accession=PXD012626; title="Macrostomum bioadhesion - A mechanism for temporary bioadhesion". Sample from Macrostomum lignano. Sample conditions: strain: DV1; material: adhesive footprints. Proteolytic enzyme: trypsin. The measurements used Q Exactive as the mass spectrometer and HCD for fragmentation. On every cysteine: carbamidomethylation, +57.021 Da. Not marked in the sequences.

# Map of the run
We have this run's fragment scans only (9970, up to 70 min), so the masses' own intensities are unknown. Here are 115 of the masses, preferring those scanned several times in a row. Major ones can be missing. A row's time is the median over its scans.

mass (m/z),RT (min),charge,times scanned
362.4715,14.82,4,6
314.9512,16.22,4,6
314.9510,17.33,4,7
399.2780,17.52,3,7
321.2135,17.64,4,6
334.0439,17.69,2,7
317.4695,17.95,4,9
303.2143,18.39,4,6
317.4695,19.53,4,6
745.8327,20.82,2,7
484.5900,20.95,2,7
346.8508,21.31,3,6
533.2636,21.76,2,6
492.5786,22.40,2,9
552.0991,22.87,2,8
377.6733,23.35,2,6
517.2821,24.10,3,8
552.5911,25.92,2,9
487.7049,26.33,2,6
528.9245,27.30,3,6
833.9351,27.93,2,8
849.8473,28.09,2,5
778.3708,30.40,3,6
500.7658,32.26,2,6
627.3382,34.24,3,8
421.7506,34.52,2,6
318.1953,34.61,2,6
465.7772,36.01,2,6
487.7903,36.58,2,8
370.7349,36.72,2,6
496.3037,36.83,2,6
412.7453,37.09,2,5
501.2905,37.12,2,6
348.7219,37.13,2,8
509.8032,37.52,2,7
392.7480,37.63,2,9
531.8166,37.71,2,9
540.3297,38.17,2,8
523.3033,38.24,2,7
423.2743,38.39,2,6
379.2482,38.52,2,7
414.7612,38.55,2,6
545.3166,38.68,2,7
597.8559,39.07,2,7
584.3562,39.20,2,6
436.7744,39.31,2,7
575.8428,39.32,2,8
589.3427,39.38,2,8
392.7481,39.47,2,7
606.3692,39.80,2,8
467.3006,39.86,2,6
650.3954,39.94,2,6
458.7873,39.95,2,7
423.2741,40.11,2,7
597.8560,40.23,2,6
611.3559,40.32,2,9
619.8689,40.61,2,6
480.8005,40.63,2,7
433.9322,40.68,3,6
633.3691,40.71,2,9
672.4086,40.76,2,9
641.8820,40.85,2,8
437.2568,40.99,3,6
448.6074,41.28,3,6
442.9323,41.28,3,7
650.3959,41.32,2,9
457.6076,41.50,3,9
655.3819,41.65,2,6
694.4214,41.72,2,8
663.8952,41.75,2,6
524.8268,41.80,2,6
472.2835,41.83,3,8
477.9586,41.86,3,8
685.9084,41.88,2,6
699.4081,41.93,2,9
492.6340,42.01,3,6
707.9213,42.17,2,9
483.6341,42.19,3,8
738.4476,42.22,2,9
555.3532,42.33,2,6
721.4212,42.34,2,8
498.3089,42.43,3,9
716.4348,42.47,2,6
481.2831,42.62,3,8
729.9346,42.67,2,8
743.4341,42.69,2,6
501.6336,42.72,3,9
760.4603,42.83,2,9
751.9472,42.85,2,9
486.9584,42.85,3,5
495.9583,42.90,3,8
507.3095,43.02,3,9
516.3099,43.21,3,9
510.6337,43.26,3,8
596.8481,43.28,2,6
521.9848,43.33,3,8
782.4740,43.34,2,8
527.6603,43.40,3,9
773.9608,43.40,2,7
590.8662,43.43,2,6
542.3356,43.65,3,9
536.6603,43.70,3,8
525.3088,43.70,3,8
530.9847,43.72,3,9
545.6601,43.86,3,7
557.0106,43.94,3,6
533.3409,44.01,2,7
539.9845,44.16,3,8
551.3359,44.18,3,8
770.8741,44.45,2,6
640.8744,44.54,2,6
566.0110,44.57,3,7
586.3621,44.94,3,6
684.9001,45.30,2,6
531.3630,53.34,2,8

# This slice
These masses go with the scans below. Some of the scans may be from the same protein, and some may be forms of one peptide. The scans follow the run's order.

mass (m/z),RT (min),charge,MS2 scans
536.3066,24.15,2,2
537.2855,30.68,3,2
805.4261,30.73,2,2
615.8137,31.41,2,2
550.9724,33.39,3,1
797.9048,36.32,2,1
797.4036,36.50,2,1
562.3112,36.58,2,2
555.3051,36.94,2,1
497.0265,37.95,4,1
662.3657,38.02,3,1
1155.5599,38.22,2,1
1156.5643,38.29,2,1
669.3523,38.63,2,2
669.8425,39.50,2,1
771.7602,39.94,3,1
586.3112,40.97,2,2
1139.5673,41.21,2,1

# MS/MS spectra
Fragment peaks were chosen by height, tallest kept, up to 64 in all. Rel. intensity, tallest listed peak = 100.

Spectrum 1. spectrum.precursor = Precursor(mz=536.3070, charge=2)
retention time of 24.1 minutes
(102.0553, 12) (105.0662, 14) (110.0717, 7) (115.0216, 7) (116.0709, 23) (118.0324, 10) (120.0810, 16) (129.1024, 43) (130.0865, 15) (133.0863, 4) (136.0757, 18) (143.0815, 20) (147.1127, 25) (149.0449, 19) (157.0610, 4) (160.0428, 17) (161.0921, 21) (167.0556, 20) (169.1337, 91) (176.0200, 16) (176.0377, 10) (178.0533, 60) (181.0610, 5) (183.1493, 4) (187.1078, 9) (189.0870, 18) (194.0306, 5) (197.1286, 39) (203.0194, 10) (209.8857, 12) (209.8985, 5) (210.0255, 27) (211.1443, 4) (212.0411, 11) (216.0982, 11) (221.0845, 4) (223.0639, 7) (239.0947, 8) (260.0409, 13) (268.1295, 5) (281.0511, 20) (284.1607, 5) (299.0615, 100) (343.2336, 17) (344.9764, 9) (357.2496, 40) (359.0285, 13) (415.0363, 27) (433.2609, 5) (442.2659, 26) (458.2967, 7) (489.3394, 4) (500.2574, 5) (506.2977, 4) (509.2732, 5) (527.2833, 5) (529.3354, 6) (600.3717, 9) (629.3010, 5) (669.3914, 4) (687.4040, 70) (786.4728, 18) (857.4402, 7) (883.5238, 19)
Leading candidate: STPVSAATPLK
Est. probability: 0.99
Also possible: n/a
Identified fragments: 129.1024 = y1-H2O, 130.0865 = y1-NH3, 147.1127 = y1, 161.0921 = a2, 189.0870 = b2, 268.1295 = b3-H2O, 284.1607 = int PVS, 357.2496 = y3, 433.2609 = y9-H2O²⁺, 442.2659 = y9²⁺, 458.2967 = y4, 527.2833 = int PVSAAT, 529.3354 = y5, 600.3717 = y6, 669.3914 = y7-H2O, 687.4040 = y7, 786.4728 = y8, 883.5238 = y9

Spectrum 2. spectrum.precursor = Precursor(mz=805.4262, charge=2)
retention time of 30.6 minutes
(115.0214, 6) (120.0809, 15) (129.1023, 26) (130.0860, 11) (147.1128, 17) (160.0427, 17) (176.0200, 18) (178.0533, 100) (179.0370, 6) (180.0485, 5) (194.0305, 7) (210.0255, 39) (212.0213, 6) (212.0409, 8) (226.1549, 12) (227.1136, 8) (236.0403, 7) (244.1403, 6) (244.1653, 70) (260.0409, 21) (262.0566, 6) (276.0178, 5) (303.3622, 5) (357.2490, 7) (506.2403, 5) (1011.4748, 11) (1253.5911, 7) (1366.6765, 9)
Leading candidate: SRPLPTDEDIELPK
Est. probability: 0.90
Also possible: n/a
Identified fragments: 129.1023 = y1-H2O, 130.0860 = y1-NH3, 147.1128 = y1, 226.1549 = y2-H2O, 227.1136 = b2-NH3, 244.1403 = b2, 244.1653 = y2, 357.2490 = y3, 506.2403 = b9²⁺, 1011.4748 = b9, 1253.5911 = b11, 1366.6765 = b12

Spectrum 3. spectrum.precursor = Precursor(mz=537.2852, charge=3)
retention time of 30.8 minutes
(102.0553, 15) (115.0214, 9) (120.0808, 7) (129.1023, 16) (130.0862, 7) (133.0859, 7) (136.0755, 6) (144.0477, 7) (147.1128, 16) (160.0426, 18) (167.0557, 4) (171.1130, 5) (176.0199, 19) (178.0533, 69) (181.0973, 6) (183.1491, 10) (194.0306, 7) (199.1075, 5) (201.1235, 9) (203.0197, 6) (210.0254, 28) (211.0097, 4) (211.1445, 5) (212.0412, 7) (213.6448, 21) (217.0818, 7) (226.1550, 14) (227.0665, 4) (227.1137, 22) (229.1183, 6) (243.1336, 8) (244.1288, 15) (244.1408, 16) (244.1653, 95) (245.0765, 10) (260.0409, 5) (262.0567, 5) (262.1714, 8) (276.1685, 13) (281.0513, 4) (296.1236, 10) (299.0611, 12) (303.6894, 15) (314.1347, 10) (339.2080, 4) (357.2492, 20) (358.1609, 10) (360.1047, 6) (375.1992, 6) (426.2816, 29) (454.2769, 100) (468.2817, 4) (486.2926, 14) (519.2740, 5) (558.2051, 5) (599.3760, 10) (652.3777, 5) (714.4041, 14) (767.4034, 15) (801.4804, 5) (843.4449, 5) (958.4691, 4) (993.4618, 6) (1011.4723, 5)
Same neutral mass as scan 2, at another charge and at about the same time. Shared peaks include that scan's b2, b9, y1, y2 and y3.
Leading candidate: SRPLPTDEDIELPK
Est. probability: 0.99
Also possible: n/a
Identified fragments: 102.0553 = imm(E), 129.1023 = y1-H2O, 130.0862 = y1-NH3, 147.1128 = y1, 171.1130 = int PT-CO, 181.0973 = int PT-H2O, 183.1491 = int PL-CO, 199.1075 = int PT, 201.1235 = int DI-CO, 211.1445 = int PL, 217.0818 = int TD, 226.1550 = y2-H2O, 227.0665 = int DE-H2O, 227.1137 = b2-NH3, 229.1183 = int DI, 243.1336 = int IE, 244.1408 = b2, 244.1653 = y2, 245.0765 = int DE, 276.1685 = b5²⁺, 296.1236 = int PTD-H2O, 314.1347 = int PTD, 357.2492 = y3, 358.1609 = int EDI, 360.1047 = int DED, 375.1992 = b7-H2O²⁺, 426.2816 = a4, 454.2769 = b4, 468.2817 = y4-H2O, 486.2926 = y4, 558.2051 = int PTDED, 599.3760 = y5, 652.3777 = b6, 714.4041 = y6, 767.4034 = b7, 843.4449 = y7, 958.4691 = y8, 993.4618 = b9-H2O, 1011.4723 = b9

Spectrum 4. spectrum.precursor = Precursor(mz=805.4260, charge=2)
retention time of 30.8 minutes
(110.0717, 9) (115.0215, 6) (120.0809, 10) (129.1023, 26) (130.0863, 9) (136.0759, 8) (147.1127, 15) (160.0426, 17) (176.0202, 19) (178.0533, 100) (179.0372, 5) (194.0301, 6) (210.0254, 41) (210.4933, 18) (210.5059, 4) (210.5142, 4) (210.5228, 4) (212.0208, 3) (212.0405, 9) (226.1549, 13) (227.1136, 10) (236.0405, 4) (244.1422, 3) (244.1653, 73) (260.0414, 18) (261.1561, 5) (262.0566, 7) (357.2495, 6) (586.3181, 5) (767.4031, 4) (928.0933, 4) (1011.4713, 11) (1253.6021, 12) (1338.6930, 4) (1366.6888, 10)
The same precursor as scan 2 and at about the same time. Recurring here: that scan's b2, b9, b11, b12, y1, y2 and y3.
Leading candidate: SRPLPTDEDIELPK
Est. probability: 0.90
Also possible: n/a
Identified fragments: 129.1023 = y1-H2O, 130.0863 = y1-NH3, 147.1127 = y1, 226.1549 = y2-H2O, 227.1136 = b2-NH3, 244.1422 = b2, 244.1653 = y2, 357.2495 = y3, 767.4031 = b7, 1011.4713 = b9, 1253.6021 = b11, 1338.6930 = a12, 1366.6888 = b12

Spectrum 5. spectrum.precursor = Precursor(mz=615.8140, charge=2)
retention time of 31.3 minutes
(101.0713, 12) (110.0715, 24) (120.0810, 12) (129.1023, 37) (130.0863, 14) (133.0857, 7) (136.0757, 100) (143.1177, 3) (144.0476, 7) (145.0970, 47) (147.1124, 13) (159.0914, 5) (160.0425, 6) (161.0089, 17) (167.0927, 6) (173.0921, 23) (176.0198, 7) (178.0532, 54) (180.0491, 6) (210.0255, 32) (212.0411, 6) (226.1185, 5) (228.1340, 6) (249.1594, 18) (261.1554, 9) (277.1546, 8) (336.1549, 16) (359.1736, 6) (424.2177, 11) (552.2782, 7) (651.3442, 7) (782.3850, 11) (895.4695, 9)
Leading candidate: TAYLMVQYNK
Est. probability: 0.99
Also possible: n/a
Identified fragments: 101.0713 = imm(Q), 129.1023 = y1-H2O, 130.0863 = y1-NH3, 136.0757 = imm(Y), 145.0970 = a2, 147.1124 = y1, 173.0921 = b2, 228.1340 = int VQ, 249.1594 = int YL-CO, 261.1554 = y2, 277.1546 = int YL, 336.1549 = b3, 359.1736 = int MVQ, 424.2177 = y3, 552.2782 = y4, 651.3442 = y5, 782.3850 = y6, 895.4695 = y7

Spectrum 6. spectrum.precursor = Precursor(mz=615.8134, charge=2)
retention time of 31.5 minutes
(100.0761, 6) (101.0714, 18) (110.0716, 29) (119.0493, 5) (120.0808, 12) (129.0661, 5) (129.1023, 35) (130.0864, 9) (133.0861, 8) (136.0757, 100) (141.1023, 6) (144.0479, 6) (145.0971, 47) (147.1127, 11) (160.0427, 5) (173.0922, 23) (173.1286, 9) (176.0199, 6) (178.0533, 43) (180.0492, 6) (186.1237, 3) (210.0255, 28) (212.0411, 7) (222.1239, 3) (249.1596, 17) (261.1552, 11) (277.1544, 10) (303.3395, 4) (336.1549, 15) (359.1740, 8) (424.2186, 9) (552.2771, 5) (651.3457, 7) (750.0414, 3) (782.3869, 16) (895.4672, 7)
Same precursor as scan 5 and at about the same time. Recurring here: scan 5's b3, y1, y2, y3, y4, y5, y6 and y7.
Leading candidate: TAYLMVQYNK
Est. probability: 0.99
Also possible: n/a
Identified fragments: 101.0714 = imm(Q), 129.1023 = y1-H2O, 130.0864 = y1-NH3, 136.0757 = imm(Y), 145.0971 = a2, 147.1127 = y1, 173.0922 = b2, 249.1596 = int YL-CO, 261.1552 = y2, 277.1544 = int YL, 336.1549 = b3, 359.1740 = int MVQ, 424.2186 = y3, 552.2771 = y4, 651.3457 = y5, 782.3869 = y6, 895.4672 = y7

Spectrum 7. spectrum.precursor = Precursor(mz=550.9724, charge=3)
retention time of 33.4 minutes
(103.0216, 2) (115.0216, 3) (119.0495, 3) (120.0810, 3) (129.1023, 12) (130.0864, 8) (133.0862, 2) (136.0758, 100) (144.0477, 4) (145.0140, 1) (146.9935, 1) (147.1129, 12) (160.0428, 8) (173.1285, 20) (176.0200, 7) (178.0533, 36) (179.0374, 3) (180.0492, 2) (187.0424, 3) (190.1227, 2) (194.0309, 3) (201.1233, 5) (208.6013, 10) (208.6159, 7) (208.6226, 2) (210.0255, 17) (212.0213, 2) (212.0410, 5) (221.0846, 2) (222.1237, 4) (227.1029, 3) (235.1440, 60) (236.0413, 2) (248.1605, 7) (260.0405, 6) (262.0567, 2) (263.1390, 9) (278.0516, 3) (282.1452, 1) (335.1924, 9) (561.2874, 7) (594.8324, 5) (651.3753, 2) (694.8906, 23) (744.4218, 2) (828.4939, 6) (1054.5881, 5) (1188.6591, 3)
Leading candidate: YVSISSLRIAPESTK
Est. probability: 0.99
Also possible: n/a
Identified fragments: 129.1023 = y1-H2O, 130.0864 = y1-NH3, 136.0758 = imm(Y), 147.1129 = y1, 173.1285 = int SI-CO, 201.1233 = int SI, 227.1029 = int PE, 235.1440 = a2, 248.1605 = y2, 263.1390 = b2, 335.1924 = y3, 561.2874 = y5, 594.8324 = y11²⁺, 651.3753 = y12²⁺, 694.8906 = y13²⁺, 744.4218 = y14²⁺, 1188.6591 = y11

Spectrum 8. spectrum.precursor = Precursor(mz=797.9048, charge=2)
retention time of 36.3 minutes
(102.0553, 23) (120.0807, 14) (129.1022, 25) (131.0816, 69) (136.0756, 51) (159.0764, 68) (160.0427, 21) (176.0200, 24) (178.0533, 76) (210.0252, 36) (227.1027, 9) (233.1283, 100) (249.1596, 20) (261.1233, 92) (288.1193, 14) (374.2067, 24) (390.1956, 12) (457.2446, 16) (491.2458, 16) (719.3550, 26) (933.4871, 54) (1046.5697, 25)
Leading candidate: SAEPYITIDLTNEK at M+1
Est. probability: 0.99
Also possible: n/a
Identified fragments: 102.0553 = imm(E), 129.1022 = y1-H2O, 131.0816 = a2, 136.0756 = imm(Y), 159.0764 = b2, 227.1027 = int EP, 233.1283 = int PY-CO, 261.1233 = int PY, 288.1193 = b3, 374.2067 = int PYI, 390.1956 = y3, 491.2458 = y4, 719.3550 = y6, 933.4871 = y8, 1046.5697 = y9

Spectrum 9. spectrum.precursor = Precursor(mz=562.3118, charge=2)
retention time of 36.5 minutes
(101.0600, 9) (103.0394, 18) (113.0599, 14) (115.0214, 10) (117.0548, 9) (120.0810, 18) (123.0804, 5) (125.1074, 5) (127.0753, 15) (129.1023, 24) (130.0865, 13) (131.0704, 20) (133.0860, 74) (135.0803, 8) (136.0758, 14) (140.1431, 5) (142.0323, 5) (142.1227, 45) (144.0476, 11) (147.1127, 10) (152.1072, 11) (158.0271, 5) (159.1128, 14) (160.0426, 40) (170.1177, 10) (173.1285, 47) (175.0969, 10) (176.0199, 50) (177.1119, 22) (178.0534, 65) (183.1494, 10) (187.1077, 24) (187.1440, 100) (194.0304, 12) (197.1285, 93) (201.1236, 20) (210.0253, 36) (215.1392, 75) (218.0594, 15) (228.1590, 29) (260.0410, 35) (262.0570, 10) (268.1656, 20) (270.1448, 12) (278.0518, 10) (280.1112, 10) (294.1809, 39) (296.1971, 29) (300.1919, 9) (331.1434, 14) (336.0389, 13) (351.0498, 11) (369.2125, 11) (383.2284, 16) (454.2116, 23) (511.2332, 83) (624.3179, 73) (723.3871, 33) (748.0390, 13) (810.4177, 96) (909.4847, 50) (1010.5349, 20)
Leading candidate: ITVSVIGCFK
Est. probability: 0.99
Also possible: n/a
Identified fragments: 120.0810 = imm(F), 129.1023 = y1-H2O, 130.0865 = y1-NH3, 147.1127 = y1, 159.1128 = int VS-CO, 173.1285 = int TV-CO, 187.1077 = int VS, 187.1440 = a2, 197.1285 = b2-H2O, 201.1236 = int TV, 215.1392 = b2, 218.0594 = int GC, 294.1809 = y2, 296.1971 = b3-H2O, 300.1919 = int SVI, 331.1434 = int IGC, 383.2284 = b4-H2O, 454.2116 = y3, 511.2332 = y4, 624.3179 = y5, 723.3871 = y6, 810.4177 = y7, 909.4847 = y8, 1010.5349 = y9

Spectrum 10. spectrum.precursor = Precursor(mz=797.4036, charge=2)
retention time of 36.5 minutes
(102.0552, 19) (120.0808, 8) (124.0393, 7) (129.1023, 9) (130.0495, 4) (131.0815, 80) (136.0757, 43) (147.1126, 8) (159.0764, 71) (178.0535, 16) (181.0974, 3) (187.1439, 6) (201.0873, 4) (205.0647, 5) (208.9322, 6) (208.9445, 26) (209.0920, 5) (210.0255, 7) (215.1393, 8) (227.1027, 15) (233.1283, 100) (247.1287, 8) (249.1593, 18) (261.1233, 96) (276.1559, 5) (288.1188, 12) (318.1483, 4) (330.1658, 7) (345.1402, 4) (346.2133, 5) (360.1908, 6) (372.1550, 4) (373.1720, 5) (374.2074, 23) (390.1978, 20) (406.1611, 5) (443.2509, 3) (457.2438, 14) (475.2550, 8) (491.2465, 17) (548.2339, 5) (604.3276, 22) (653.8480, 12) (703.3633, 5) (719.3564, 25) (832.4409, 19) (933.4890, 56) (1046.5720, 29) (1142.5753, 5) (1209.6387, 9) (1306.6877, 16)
Leading candidate: SAEPYITIDLTNEK
Est. probability: 0.99
Also possible: n/a
Identified fragments: 102.0552 = imm(E), 129.1023 = y1-H2O, 131.0815 = a2, 136.0757 = imm(Y), 147.1126 = y1, 159.0764 = b2, 187.1439 = int IT-CO, 201.0873 = int AE, 209.0920 = int EP-H2O, 215.1393 = int IT, 227.1027 = int EP, 233.1283 = int PY-CO, 261.1233 = int PY, 276.1559 = y2, 288.1188 = b3, 330.1658 = int TID, 345.1402 = int TNE, 373.1720 = y3-NH3, 374.2074 = int PYI, 390.1978 = y3, 443.2509 = int ITID, 475.2550 = int PYIT, 491.2465 = y4, 548.2339 = b5, 604.3276 = y5, 653.8480 = y11²⁺, 703.3633 = int PYITID, 719.3564 = y6, 832.4409 = y7, 933.4890 = y8, 1046.5720 = y9, 1209.6387 = y10, 1306.6877 = y11

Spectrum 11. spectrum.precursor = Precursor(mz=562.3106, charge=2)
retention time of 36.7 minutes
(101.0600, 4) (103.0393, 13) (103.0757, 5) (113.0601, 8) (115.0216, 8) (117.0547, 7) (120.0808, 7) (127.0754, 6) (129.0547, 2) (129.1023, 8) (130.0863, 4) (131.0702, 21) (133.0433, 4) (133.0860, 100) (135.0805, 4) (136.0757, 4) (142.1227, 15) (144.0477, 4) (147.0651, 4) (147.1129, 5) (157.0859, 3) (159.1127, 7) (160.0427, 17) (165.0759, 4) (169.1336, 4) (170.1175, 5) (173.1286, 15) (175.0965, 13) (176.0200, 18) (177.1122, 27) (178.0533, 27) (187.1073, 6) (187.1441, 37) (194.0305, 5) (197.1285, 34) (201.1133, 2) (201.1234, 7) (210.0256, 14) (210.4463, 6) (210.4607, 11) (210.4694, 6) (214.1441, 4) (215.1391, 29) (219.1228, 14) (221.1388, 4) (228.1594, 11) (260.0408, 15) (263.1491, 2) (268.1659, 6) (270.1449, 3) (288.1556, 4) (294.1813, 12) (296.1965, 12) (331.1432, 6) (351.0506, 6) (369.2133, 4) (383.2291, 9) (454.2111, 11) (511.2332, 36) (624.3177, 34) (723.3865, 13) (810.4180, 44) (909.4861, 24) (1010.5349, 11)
Same precursor as scan 9 and at about the same time. The peaks in common include scan 9's y2, y3, y4, y5, y6, y7, y8 and y9.
Leading candidate: ITVSVIGCFK
Est. probability: 0.99
Also possible: n/a
Identified fragments: 120.0808 = imm(F), 129.1023 = y1-H2O, 130.0863 = y1-NH3, 133.0433 = imm(C(cam)), 147.1129 = y1, 187.1441 = a2, 197.1285 = b2-H2O, 215.1391 = b2, 270.1449 = int TVS-H2O, 288.1556 = int TVS, 294.1813 = y2, 296.1965 = b3-H2O, 331.1432 = int IGC, 383.2291 = b4-H2O, 454.2111 = y3, 511.2332 = y4, 624.3177 = y5, 723.3865 = y6, 810.4180 = y7, 909.4861 = y8, 1010.5349 = y9

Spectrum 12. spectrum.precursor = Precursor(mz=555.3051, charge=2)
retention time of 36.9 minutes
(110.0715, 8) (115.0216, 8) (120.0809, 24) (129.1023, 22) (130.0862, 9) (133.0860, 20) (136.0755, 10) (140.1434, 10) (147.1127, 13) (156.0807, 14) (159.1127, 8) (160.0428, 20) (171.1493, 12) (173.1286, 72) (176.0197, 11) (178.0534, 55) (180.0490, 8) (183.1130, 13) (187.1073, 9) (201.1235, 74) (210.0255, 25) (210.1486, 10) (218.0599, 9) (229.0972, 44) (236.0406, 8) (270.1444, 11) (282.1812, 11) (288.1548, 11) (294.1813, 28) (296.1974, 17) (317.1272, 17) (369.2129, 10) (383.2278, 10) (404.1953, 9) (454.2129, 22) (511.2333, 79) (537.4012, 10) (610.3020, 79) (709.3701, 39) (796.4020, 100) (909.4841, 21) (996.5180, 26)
Leading candidate: LSISVVGCFK
Est. probability: 0.99
Also possible: n/a
Identified fragments: 120.0809 = imm(F), 129.1023 = y1-H2O, 130.0862 = y1-NH3, 147.1127 = y1, 159.1127 = int SV-CO, 173.1286 = a2, 183.1130 = b2-H2O, 187.1073 = int SV, 201.1235 = b2, 218.0599 = int GC, 270.1444 = int SIS-H2O, 288.1548 = int SIS, 294.1813 = y2, 296.1974 = b3-H2O, 317.1272 = int VGC, 383.2278 = b4-H2O, 454.2129 = y3, 511.2333 = y4, 610.3020 = y5, 709.3701 = y6, 796.4020 = y7, 909.4841 = y8, 996.5180 = y9

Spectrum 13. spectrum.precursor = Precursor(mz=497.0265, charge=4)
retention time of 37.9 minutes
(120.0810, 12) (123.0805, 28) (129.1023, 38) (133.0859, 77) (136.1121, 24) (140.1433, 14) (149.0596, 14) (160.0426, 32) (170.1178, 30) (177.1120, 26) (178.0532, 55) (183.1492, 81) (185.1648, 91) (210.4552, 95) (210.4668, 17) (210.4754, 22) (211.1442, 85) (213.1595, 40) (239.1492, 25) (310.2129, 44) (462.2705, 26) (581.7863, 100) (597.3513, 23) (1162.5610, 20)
Leading candidate: IVPLVSTIPDDTHFRFK
Est. probability: 0.90
Also possible: n/a
Identified fragments: 120.0810 = imm(F), 129.1023 = y1-H2O, 185.1648 = a2, 213.1595 = b2, 310.2129 = b3, 581.7863 = y9²⁺, 597.3513 = y4, 1162.5610 = y9

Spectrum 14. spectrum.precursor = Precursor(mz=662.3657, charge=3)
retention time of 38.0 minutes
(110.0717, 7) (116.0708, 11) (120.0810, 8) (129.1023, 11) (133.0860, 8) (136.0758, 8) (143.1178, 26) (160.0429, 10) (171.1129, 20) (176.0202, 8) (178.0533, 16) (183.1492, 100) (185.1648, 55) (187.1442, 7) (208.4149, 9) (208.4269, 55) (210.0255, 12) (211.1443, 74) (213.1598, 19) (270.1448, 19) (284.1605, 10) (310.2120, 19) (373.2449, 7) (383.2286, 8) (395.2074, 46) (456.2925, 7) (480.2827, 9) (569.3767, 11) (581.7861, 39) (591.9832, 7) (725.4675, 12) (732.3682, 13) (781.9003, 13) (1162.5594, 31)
Same neutral mass as scan 13, in a different charge state and at about the same time. Recurring here: that scan's b2, b3, y9 and y9²⁺.
Leading candidate: IVPLVSTIPDDTHFRFK
Est. probability: 0.90
Also possible: n/a
Identified fragments: 110.0717 = imm(H), 120.0810 = imm(F), 129.1023 = y1-H2O, 185.1648 = a2, 213.1598 = b2, 310.2120 = b3, 581.7861 = y9²⁺, 732.3682 = y12²⁺, 781.9003 = y13²⁺, 1162.5594 = y9

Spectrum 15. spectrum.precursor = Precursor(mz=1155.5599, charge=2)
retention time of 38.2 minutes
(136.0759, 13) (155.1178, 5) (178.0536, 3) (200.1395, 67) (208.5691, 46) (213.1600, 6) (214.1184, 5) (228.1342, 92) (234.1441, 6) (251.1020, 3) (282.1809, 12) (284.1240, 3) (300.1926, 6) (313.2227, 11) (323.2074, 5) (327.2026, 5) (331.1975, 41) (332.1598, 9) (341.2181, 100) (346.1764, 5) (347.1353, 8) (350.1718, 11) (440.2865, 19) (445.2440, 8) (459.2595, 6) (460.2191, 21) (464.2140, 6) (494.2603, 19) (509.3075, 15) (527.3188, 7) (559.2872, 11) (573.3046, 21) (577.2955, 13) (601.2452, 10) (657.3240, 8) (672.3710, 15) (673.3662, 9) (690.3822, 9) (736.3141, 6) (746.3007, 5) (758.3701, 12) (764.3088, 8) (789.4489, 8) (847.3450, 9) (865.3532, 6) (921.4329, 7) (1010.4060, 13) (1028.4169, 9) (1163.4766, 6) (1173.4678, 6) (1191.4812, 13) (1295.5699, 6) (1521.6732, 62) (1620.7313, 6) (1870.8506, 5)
Leading candidate: NILVSYVPEGSTEYTYYPSK
Est. probability: 0.99
Also possible: n/a
Identified fragments: 136.0759 = imm(Y), 200.1395 = a2, 213.1600 = int LV, 228.1342 = b2, 234.1441 = y2, 251.1020 = int SY, 282.1809 = int LVS-H2O, 284.1240 = int PEG, 300.1926 = int LVS, 313.2227 = a3, 323.2074 = b3-H2O, 331.1975 = y3, 332.1598 = int VSY-H2O, 341.2181 = b3, 350.1718 = int VSY, 440.2865 = b4, 494.2603 = y4, 509.3075 = b5-H2O, 527.3188 = b5, 601.2452 = int PEGSTE, 657.3240 = y5, 672.3710 = b6-H2O, 690.3822 = b6, 758.3701 = y6, 789.4489 = b7, 921.4329 = y7, 1295.5699 = y11, 1521.6732 = y13, 1620.7313 = y14, 1870.8506 = y16

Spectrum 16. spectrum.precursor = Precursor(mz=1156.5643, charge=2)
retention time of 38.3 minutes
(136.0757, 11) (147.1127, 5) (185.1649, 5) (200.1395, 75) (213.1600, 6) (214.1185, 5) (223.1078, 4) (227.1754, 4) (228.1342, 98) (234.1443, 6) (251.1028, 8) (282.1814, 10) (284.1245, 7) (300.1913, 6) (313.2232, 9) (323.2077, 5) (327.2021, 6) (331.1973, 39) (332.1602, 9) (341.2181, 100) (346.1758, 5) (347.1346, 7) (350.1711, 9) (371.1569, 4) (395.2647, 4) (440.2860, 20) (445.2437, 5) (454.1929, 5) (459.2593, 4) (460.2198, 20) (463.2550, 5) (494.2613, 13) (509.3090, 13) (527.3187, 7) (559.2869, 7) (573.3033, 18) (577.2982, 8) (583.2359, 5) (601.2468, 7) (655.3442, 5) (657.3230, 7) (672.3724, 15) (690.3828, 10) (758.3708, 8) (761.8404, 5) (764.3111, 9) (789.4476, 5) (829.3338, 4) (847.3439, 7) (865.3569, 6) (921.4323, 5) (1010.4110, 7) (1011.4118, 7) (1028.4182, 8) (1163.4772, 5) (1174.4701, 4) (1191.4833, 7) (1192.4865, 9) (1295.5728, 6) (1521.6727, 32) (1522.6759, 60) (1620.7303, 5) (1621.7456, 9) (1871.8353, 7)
Leading candidate: NILVSYVPEGSTEYTYYPSK at M+2
Est. probability: 0.99
Also possible: n/a
Identified fragments: 136.0757 = imm(Y), 147.1127 = y1, 185.1649 = int LV-CO, 200.1395 = a2, 213.1600 = int LV, 223.1078 = int SY-CO, 227.1754 = int IL, 228.1342 = b2, 234.1443 = y2, 251.1028 = int SY, 282.1814 = int LVS-H2O, 284.1245 = int PEG, 300.1913 = int LVS, 313.2232 = a3, 323.2077 = b3-H2O, 331.1973 = y3, 332.1602 = int VSY-H2O, 341.2181 = b3, 350.1711 = int VSY, 371.1569 = int PEGS, 440.2860 = b4, 463.2550 = int LVSY, 494.2613 = y4, 509.3090 = b5-H2O, 527.3187 = b5, 601.2468 = int PEGSTE, 657.3230 = y5, 672.3724 = b6-H2O, 690.3828 = b6, 758.3708 = y6, 789.4476 = b7, 921.4323 = y7, 1295.5728 = y11, 1521.6727 = y13, 1522.6759 = y13 iso1, 1620.7303 = y14, 1621.7456 = y14 iso1

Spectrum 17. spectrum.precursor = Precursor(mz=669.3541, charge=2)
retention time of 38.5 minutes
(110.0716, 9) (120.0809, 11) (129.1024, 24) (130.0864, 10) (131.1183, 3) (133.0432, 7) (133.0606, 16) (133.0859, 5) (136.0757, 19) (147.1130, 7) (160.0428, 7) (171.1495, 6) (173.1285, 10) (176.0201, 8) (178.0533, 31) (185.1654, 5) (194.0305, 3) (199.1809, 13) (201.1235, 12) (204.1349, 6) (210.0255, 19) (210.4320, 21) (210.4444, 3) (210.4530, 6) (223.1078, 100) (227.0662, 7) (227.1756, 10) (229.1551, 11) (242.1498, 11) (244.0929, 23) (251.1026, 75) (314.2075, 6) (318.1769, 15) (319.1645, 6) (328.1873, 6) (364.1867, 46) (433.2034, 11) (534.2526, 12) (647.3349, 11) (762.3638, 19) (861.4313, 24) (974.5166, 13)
Leading candidate: SYLLVDLTDNGK
Est. probability: 0.90
Also possible: n/a
Identified fragments: 129.1024 = y1-H2O, 130.0864 = y1-NH3, 136.0757 = imm(Y), 147.1130 = y1, 199.1809 = int LL-CO, 204.1349 = y2, 223.1078 = a2, 227.1756 = int LL, 251.1026 = b2, 318.1769 = y3, 328.1873 = int LVD, 364.1867 = b3, 433.2034 = y4, 534.2526 = y5, 647.3349 = y6, 762.3638 = y7, 861.4313 = y8, 974.5166 = y9

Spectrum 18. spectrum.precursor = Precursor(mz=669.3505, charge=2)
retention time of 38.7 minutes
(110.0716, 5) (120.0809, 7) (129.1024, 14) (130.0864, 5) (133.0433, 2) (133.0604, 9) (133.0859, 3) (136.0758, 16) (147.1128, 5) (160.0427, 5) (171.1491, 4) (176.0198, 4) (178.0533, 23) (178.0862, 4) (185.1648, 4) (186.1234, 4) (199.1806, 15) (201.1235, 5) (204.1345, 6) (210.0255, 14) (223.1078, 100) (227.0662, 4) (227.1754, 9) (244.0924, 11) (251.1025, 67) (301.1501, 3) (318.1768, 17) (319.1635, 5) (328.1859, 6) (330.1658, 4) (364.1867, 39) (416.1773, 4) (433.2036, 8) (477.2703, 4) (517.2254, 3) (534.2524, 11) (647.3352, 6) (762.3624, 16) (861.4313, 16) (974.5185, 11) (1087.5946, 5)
The same precursor as scan 17 and at about the same time. The peaks in common include scan 17's y2, y3, y4, y5, y6, y7, y8 and y9.
Leading candidate: SYLLVDLTDNGK
Est. probability: 0.99
Also possible: n/a
Identified fragments: 129.1024 = y1-H2O, 130.0864 = y1-NH3, 136.0758 = imm(Y), 147.1128 = y1, 186.1234 = y2-H2O, 199.1806 = int LL-CO, 204.1345 = y2, 223.1078 = a2, 227.1754 = int LL, 251.1025 = b2, 301.1501 = y3-NH3, 318.1768 = y3, 328.1859 = int LVD, 330.1658 = int DLT, 364.1867 = b3, 416.1773 = y4-NH3, 433.2036 = y4, 477.2703 = b4, 517.2254 = y5-NH3, 534.2524 = y5, 647.3352 = y6, 762.3624 = y7, 861.4313 = y8, 974.5185 = y9, 1087.5946 = y10

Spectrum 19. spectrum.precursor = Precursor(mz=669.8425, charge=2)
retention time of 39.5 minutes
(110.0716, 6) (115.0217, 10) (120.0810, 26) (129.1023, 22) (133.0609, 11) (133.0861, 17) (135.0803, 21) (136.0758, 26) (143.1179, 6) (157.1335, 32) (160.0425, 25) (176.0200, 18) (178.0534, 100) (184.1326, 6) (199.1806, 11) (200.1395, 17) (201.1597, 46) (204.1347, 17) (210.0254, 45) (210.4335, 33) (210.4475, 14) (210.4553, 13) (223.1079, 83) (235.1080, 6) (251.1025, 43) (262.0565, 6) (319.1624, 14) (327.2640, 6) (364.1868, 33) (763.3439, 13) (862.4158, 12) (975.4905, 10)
Against scan 17, this peptide measures about 0.98 Da heavier. Recurring here: scan 17's b2, b3 and y2. Shifted by that mass: scan 17's y3 to 319.1624, y7 to 763.3439, y8 to 862.4158, y9 to 975.4905.
Leading candidate: SYLLVDLTDN(+0.98)GK
Est. probability: 0.99
Also possible: n/a
Identified fragments: 129.1023 = y1-H2O, 136.0758 = imm(Y), 204.1347 = y2, 223.1079 = a2, 251.1025 = b2, 319.1624 = y3, 364.1868 = b3, 763.3439 = y7, 862.4158 = y8, 975.4905 = y9

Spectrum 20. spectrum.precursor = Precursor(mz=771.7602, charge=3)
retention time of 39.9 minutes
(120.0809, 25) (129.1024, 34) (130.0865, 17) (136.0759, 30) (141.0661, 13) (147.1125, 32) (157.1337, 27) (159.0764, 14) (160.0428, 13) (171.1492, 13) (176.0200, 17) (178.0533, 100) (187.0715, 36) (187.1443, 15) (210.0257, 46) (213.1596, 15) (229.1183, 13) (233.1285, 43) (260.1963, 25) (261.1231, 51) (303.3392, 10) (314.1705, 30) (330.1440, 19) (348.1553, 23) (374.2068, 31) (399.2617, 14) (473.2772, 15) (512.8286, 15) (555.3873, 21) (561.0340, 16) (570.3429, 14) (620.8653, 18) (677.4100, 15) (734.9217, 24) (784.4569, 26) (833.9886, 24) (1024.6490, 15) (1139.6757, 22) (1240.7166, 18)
Leading candidate: ADSPYIVVDLTN(+0.98)GGLNKPVVIK
Est. probability: 0.99
Also possible: n/a
Identified fragments: 129.1024 = y1-H2O, 130.0865 = y1-NH3, 136.0759 = imm(Y), 147.1125 = y1, 159.0764 = a2, 187.0715 = b2, 260.1963 = y2, 314.1705 = int VVD, 330.1440 = int SPY-H2O, 348.1553 = int SPY, 374.2068 = int PYI, 399.2617 = y7²⁺, 473.2772 = int PYIV, 512.8286 = y10²⁺, 555.3873 = y5, 570.3429 = y11²⁺, 620.8653 = y12²⁺, 677.4100 = y13²⁺, 734.9217 = y14²⁺, 784.4569 = y15²⁺, 833.9886 = y16²⁺, 1024.6490 = y10, 1139.6757 = y11, 1240.7166 = y12

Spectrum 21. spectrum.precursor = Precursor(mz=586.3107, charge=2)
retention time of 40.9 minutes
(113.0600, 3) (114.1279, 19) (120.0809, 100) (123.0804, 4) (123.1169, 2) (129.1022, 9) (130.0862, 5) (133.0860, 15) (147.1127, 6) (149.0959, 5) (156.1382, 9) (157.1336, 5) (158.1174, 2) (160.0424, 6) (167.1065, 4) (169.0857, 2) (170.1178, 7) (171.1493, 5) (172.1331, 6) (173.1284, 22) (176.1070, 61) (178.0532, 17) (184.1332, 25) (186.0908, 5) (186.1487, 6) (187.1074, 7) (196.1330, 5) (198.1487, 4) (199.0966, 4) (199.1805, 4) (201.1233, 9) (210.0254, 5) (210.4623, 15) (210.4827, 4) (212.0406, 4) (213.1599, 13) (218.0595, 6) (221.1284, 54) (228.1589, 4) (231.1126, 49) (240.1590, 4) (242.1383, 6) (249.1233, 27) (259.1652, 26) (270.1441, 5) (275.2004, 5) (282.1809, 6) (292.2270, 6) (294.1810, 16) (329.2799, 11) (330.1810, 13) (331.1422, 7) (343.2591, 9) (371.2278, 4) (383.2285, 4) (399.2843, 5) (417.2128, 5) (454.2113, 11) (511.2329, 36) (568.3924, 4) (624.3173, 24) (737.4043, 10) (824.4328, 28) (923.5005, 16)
Leading candidate: FTVSLIGCFK
Est. probability: 0.99
Also possible: n/a
Identified fragments: 120.0809 = imm(F), 129.1022 = y1-H2O, 130.0862 = y1-NH3, 147.1127 = y1, 173.1284 = int TV-CO, 187.1074 = int VS, 201.1233 = int TV, 218.0595 = int GC, 221.1284 = a2, 231.1126 = b2-H2O, 249.1233 = b2, 294.1810 = y2, 330.1810 = b3-H2O, 331.1422 = int IGC, 371.2278 = int SLIG, 417.2128 = b4-H2O, 454.2113 = y3, 511.2329 = y4, 624.3173 = y5, 737.4043 = y6, 824.4328 = y7, 923.5005 = y8

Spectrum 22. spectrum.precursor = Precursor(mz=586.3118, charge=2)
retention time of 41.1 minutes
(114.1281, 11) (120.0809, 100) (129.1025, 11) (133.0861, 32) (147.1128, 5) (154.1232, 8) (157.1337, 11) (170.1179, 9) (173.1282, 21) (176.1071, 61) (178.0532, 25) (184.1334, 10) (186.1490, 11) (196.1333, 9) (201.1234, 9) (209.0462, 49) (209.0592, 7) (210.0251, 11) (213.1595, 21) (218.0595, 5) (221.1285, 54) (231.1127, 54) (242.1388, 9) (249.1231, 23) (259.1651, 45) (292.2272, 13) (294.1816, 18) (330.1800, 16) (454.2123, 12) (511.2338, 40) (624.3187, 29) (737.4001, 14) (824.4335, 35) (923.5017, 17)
The same precursor as scan 21 and at about the same time. The peaks in common include scan 21's y1, y2, y3, y4, y5, y6, y7 and y8.
Leading candidate: FTVSLIGCFK
Est. probability: 0.99
Also possible: n/a
Identified fragments: 120.0809 = imm(F), 129.1025 = y1-H2O, 147.1128 = y1, 173.1282 = int TV-CO, 201.1234 = int TV, 218.0595 = int GC, 221.1285 = a2, 231.1127 = b2-H2O, 249.1231 = b2, 294.1816 = y2, 330.1800 = b3-H2O, 454.2123 = y3, 511.2338 = y4, 624.3187 = y5, 737.4001 = y6, 824.4335 = y7, 923.5017 = y8

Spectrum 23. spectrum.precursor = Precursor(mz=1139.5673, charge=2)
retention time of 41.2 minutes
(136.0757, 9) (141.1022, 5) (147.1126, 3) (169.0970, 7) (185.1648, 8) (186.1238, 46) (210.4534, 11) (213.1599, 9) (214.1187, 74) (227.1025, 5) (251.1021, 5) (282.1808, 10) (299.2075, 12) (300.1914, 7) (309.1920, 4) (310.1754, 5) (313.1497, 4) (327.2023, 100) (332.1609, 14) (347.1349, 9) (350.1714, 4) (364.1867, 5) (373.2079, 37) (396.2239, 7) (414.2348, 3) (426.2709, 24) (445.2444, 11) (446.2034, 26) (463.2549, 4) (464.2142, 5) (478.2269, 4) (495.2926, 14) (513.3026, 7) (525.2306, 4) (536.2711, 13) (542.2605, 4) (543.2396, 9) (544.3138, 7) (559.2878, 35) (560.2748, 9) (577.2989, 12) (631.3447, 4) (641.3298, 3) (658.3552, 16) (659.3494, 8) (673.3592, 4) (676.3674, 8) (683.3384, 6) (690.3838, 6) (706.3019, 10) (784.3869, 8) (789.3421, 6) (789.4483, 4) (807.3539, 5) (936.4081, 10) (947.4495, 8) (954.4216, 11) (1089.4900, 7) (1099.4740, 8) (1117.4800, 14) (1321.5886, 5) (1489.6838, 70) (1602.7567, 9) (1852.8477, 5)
Leading candidate: NVLVSYIPAGSTEYTFYPEK
Est. probability: 0.99
Also possible: n/a
Identified fragments: 136.0757 = imm(Y), 141.1022 = int PA-CO, 147.1126 = y1, 169.0970 = int PA, 185.1648 = int VL-CO, 186.1238 = a2, 213.1599 = int VL, 214.1187 = b2, 227.1025 = int PE, 251.1021 = int SY, 282.1808 = int IPA, 299.2075 = a3, 300.1914 = int LVS, 309.1920 = b3-H2O, 310.1754 = b3-NH3, 313.1497 = int PAGS, 327.2023 = b3, 332.1609 = int VSY-H2O, 350.1714 = int VSY, 364.1867 = int SYI, 373.2079 = y3, 426.2709 = b4, 445.2444 = int YIPA, 463.2549 = int LVSY, 495.2926 = b5-H2O, 513.3026 = b5, 536.2711 = y4, 543.2396 = int PAGSTE, 658.3552 = b6-H2O, 676.3674 = b6, 683.3384 = y5, 784.3869 = y6, 789.4483 = b7, 947.4495 = y7, 1321.5886 = y11, 1489.6838 = y13, 1602.7567 = y14, 1852.8477 = y16

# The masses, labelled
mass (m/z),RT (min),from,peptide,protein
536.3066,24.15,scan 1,STPVSAATPLK,VWFD domain-containing protein (A0A267GUZ7)
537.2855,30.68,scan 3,SRPLPTDEDIELPK,VWFD domain-containing protein (A0A267GUZ7)
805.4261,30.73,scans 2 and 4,SRPLPTDEDIELPK,VWFD domain-containing protein (A0A267GUZ7)
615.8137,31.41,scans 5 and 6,TAYLMVQYNK,VWFD domain-containing protein (A0A267GUZ7)
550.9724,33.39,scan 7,YVSISSLRIAPESTK,VWFD domain-containing protein (A0A267GUZ7)
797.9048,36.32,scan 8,SAEPYITIDLTNEK at M+1,VWFD domain-containing protein (A0A267GUZ7)
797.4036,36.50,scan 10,SAEPYITIDLTNEK,VWFD domain-containing protein (A0A267GUZ7)
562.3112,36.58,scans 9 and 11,ITVSVIGCFK,VWFD domain-containing protein (A0A267GUZ7)
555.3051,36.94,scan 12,LSISVVGCFK,VWFD domain-containing protein (A0A267GUZ7)
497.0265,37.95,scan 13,IVPLVSTIPDDTHFRFK,VWFD domain-containing protein (A0A267GUZ7)
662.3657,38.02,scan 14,IVPLVSTIPDDTHFRFK,VWFD domain-containing protein (A0A267GUZ7)
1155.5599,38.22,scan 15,NILVSYVPEGSTEYTYYPSK,VWFD domain-containing protein (A0A267GUZ7)
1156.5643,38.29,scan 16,NILVSYVPEGSTEYTYYPSK at M+2,VWFD domain-containing protein (A0A267GUZ7)
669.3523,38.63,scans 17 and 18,SYLLVDLTDNGK,VWFD domain-containing protein (A0A267GUZ7)
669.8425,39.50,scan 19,SYLLVDLTDN(+0.98)GK,VWFD domain-containing protein (A0A267GUZ7)
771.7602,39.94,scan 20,ADSPYIVVDLTN(+0.98)GGLNKPVVIK,VWFD domain-containing protein (A0A267GUZ7)
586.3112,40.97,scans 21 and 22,FTVSLIGCFK,VWFD domain-containing protein (A0A267GUZ7)
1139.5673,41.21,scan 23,NVLVSYIPAGSTEYTFYPEK,VWFD domain-containing protein (A0A267GUZ7)

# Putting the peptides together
- Scans 1, 2, 3, 4, 5, 6, 7, 8, 9, 10, 11, 12, 13, 14, 15, 16, 17, 18, 19, 20, 21, 22 and 23: 13 peptides of VWFD domain-containing protein (BOX15_Mlig026350g1, A0A267GUZ7). These scans cover residues 5247-5268, 5278-5297, 5335-5344, 5433-5446, 5464-5512, 5521-5530, 5664-5674, 5701-5710, 5808-5819, 5879-5895 and 6184-6193 of its 7972 residues.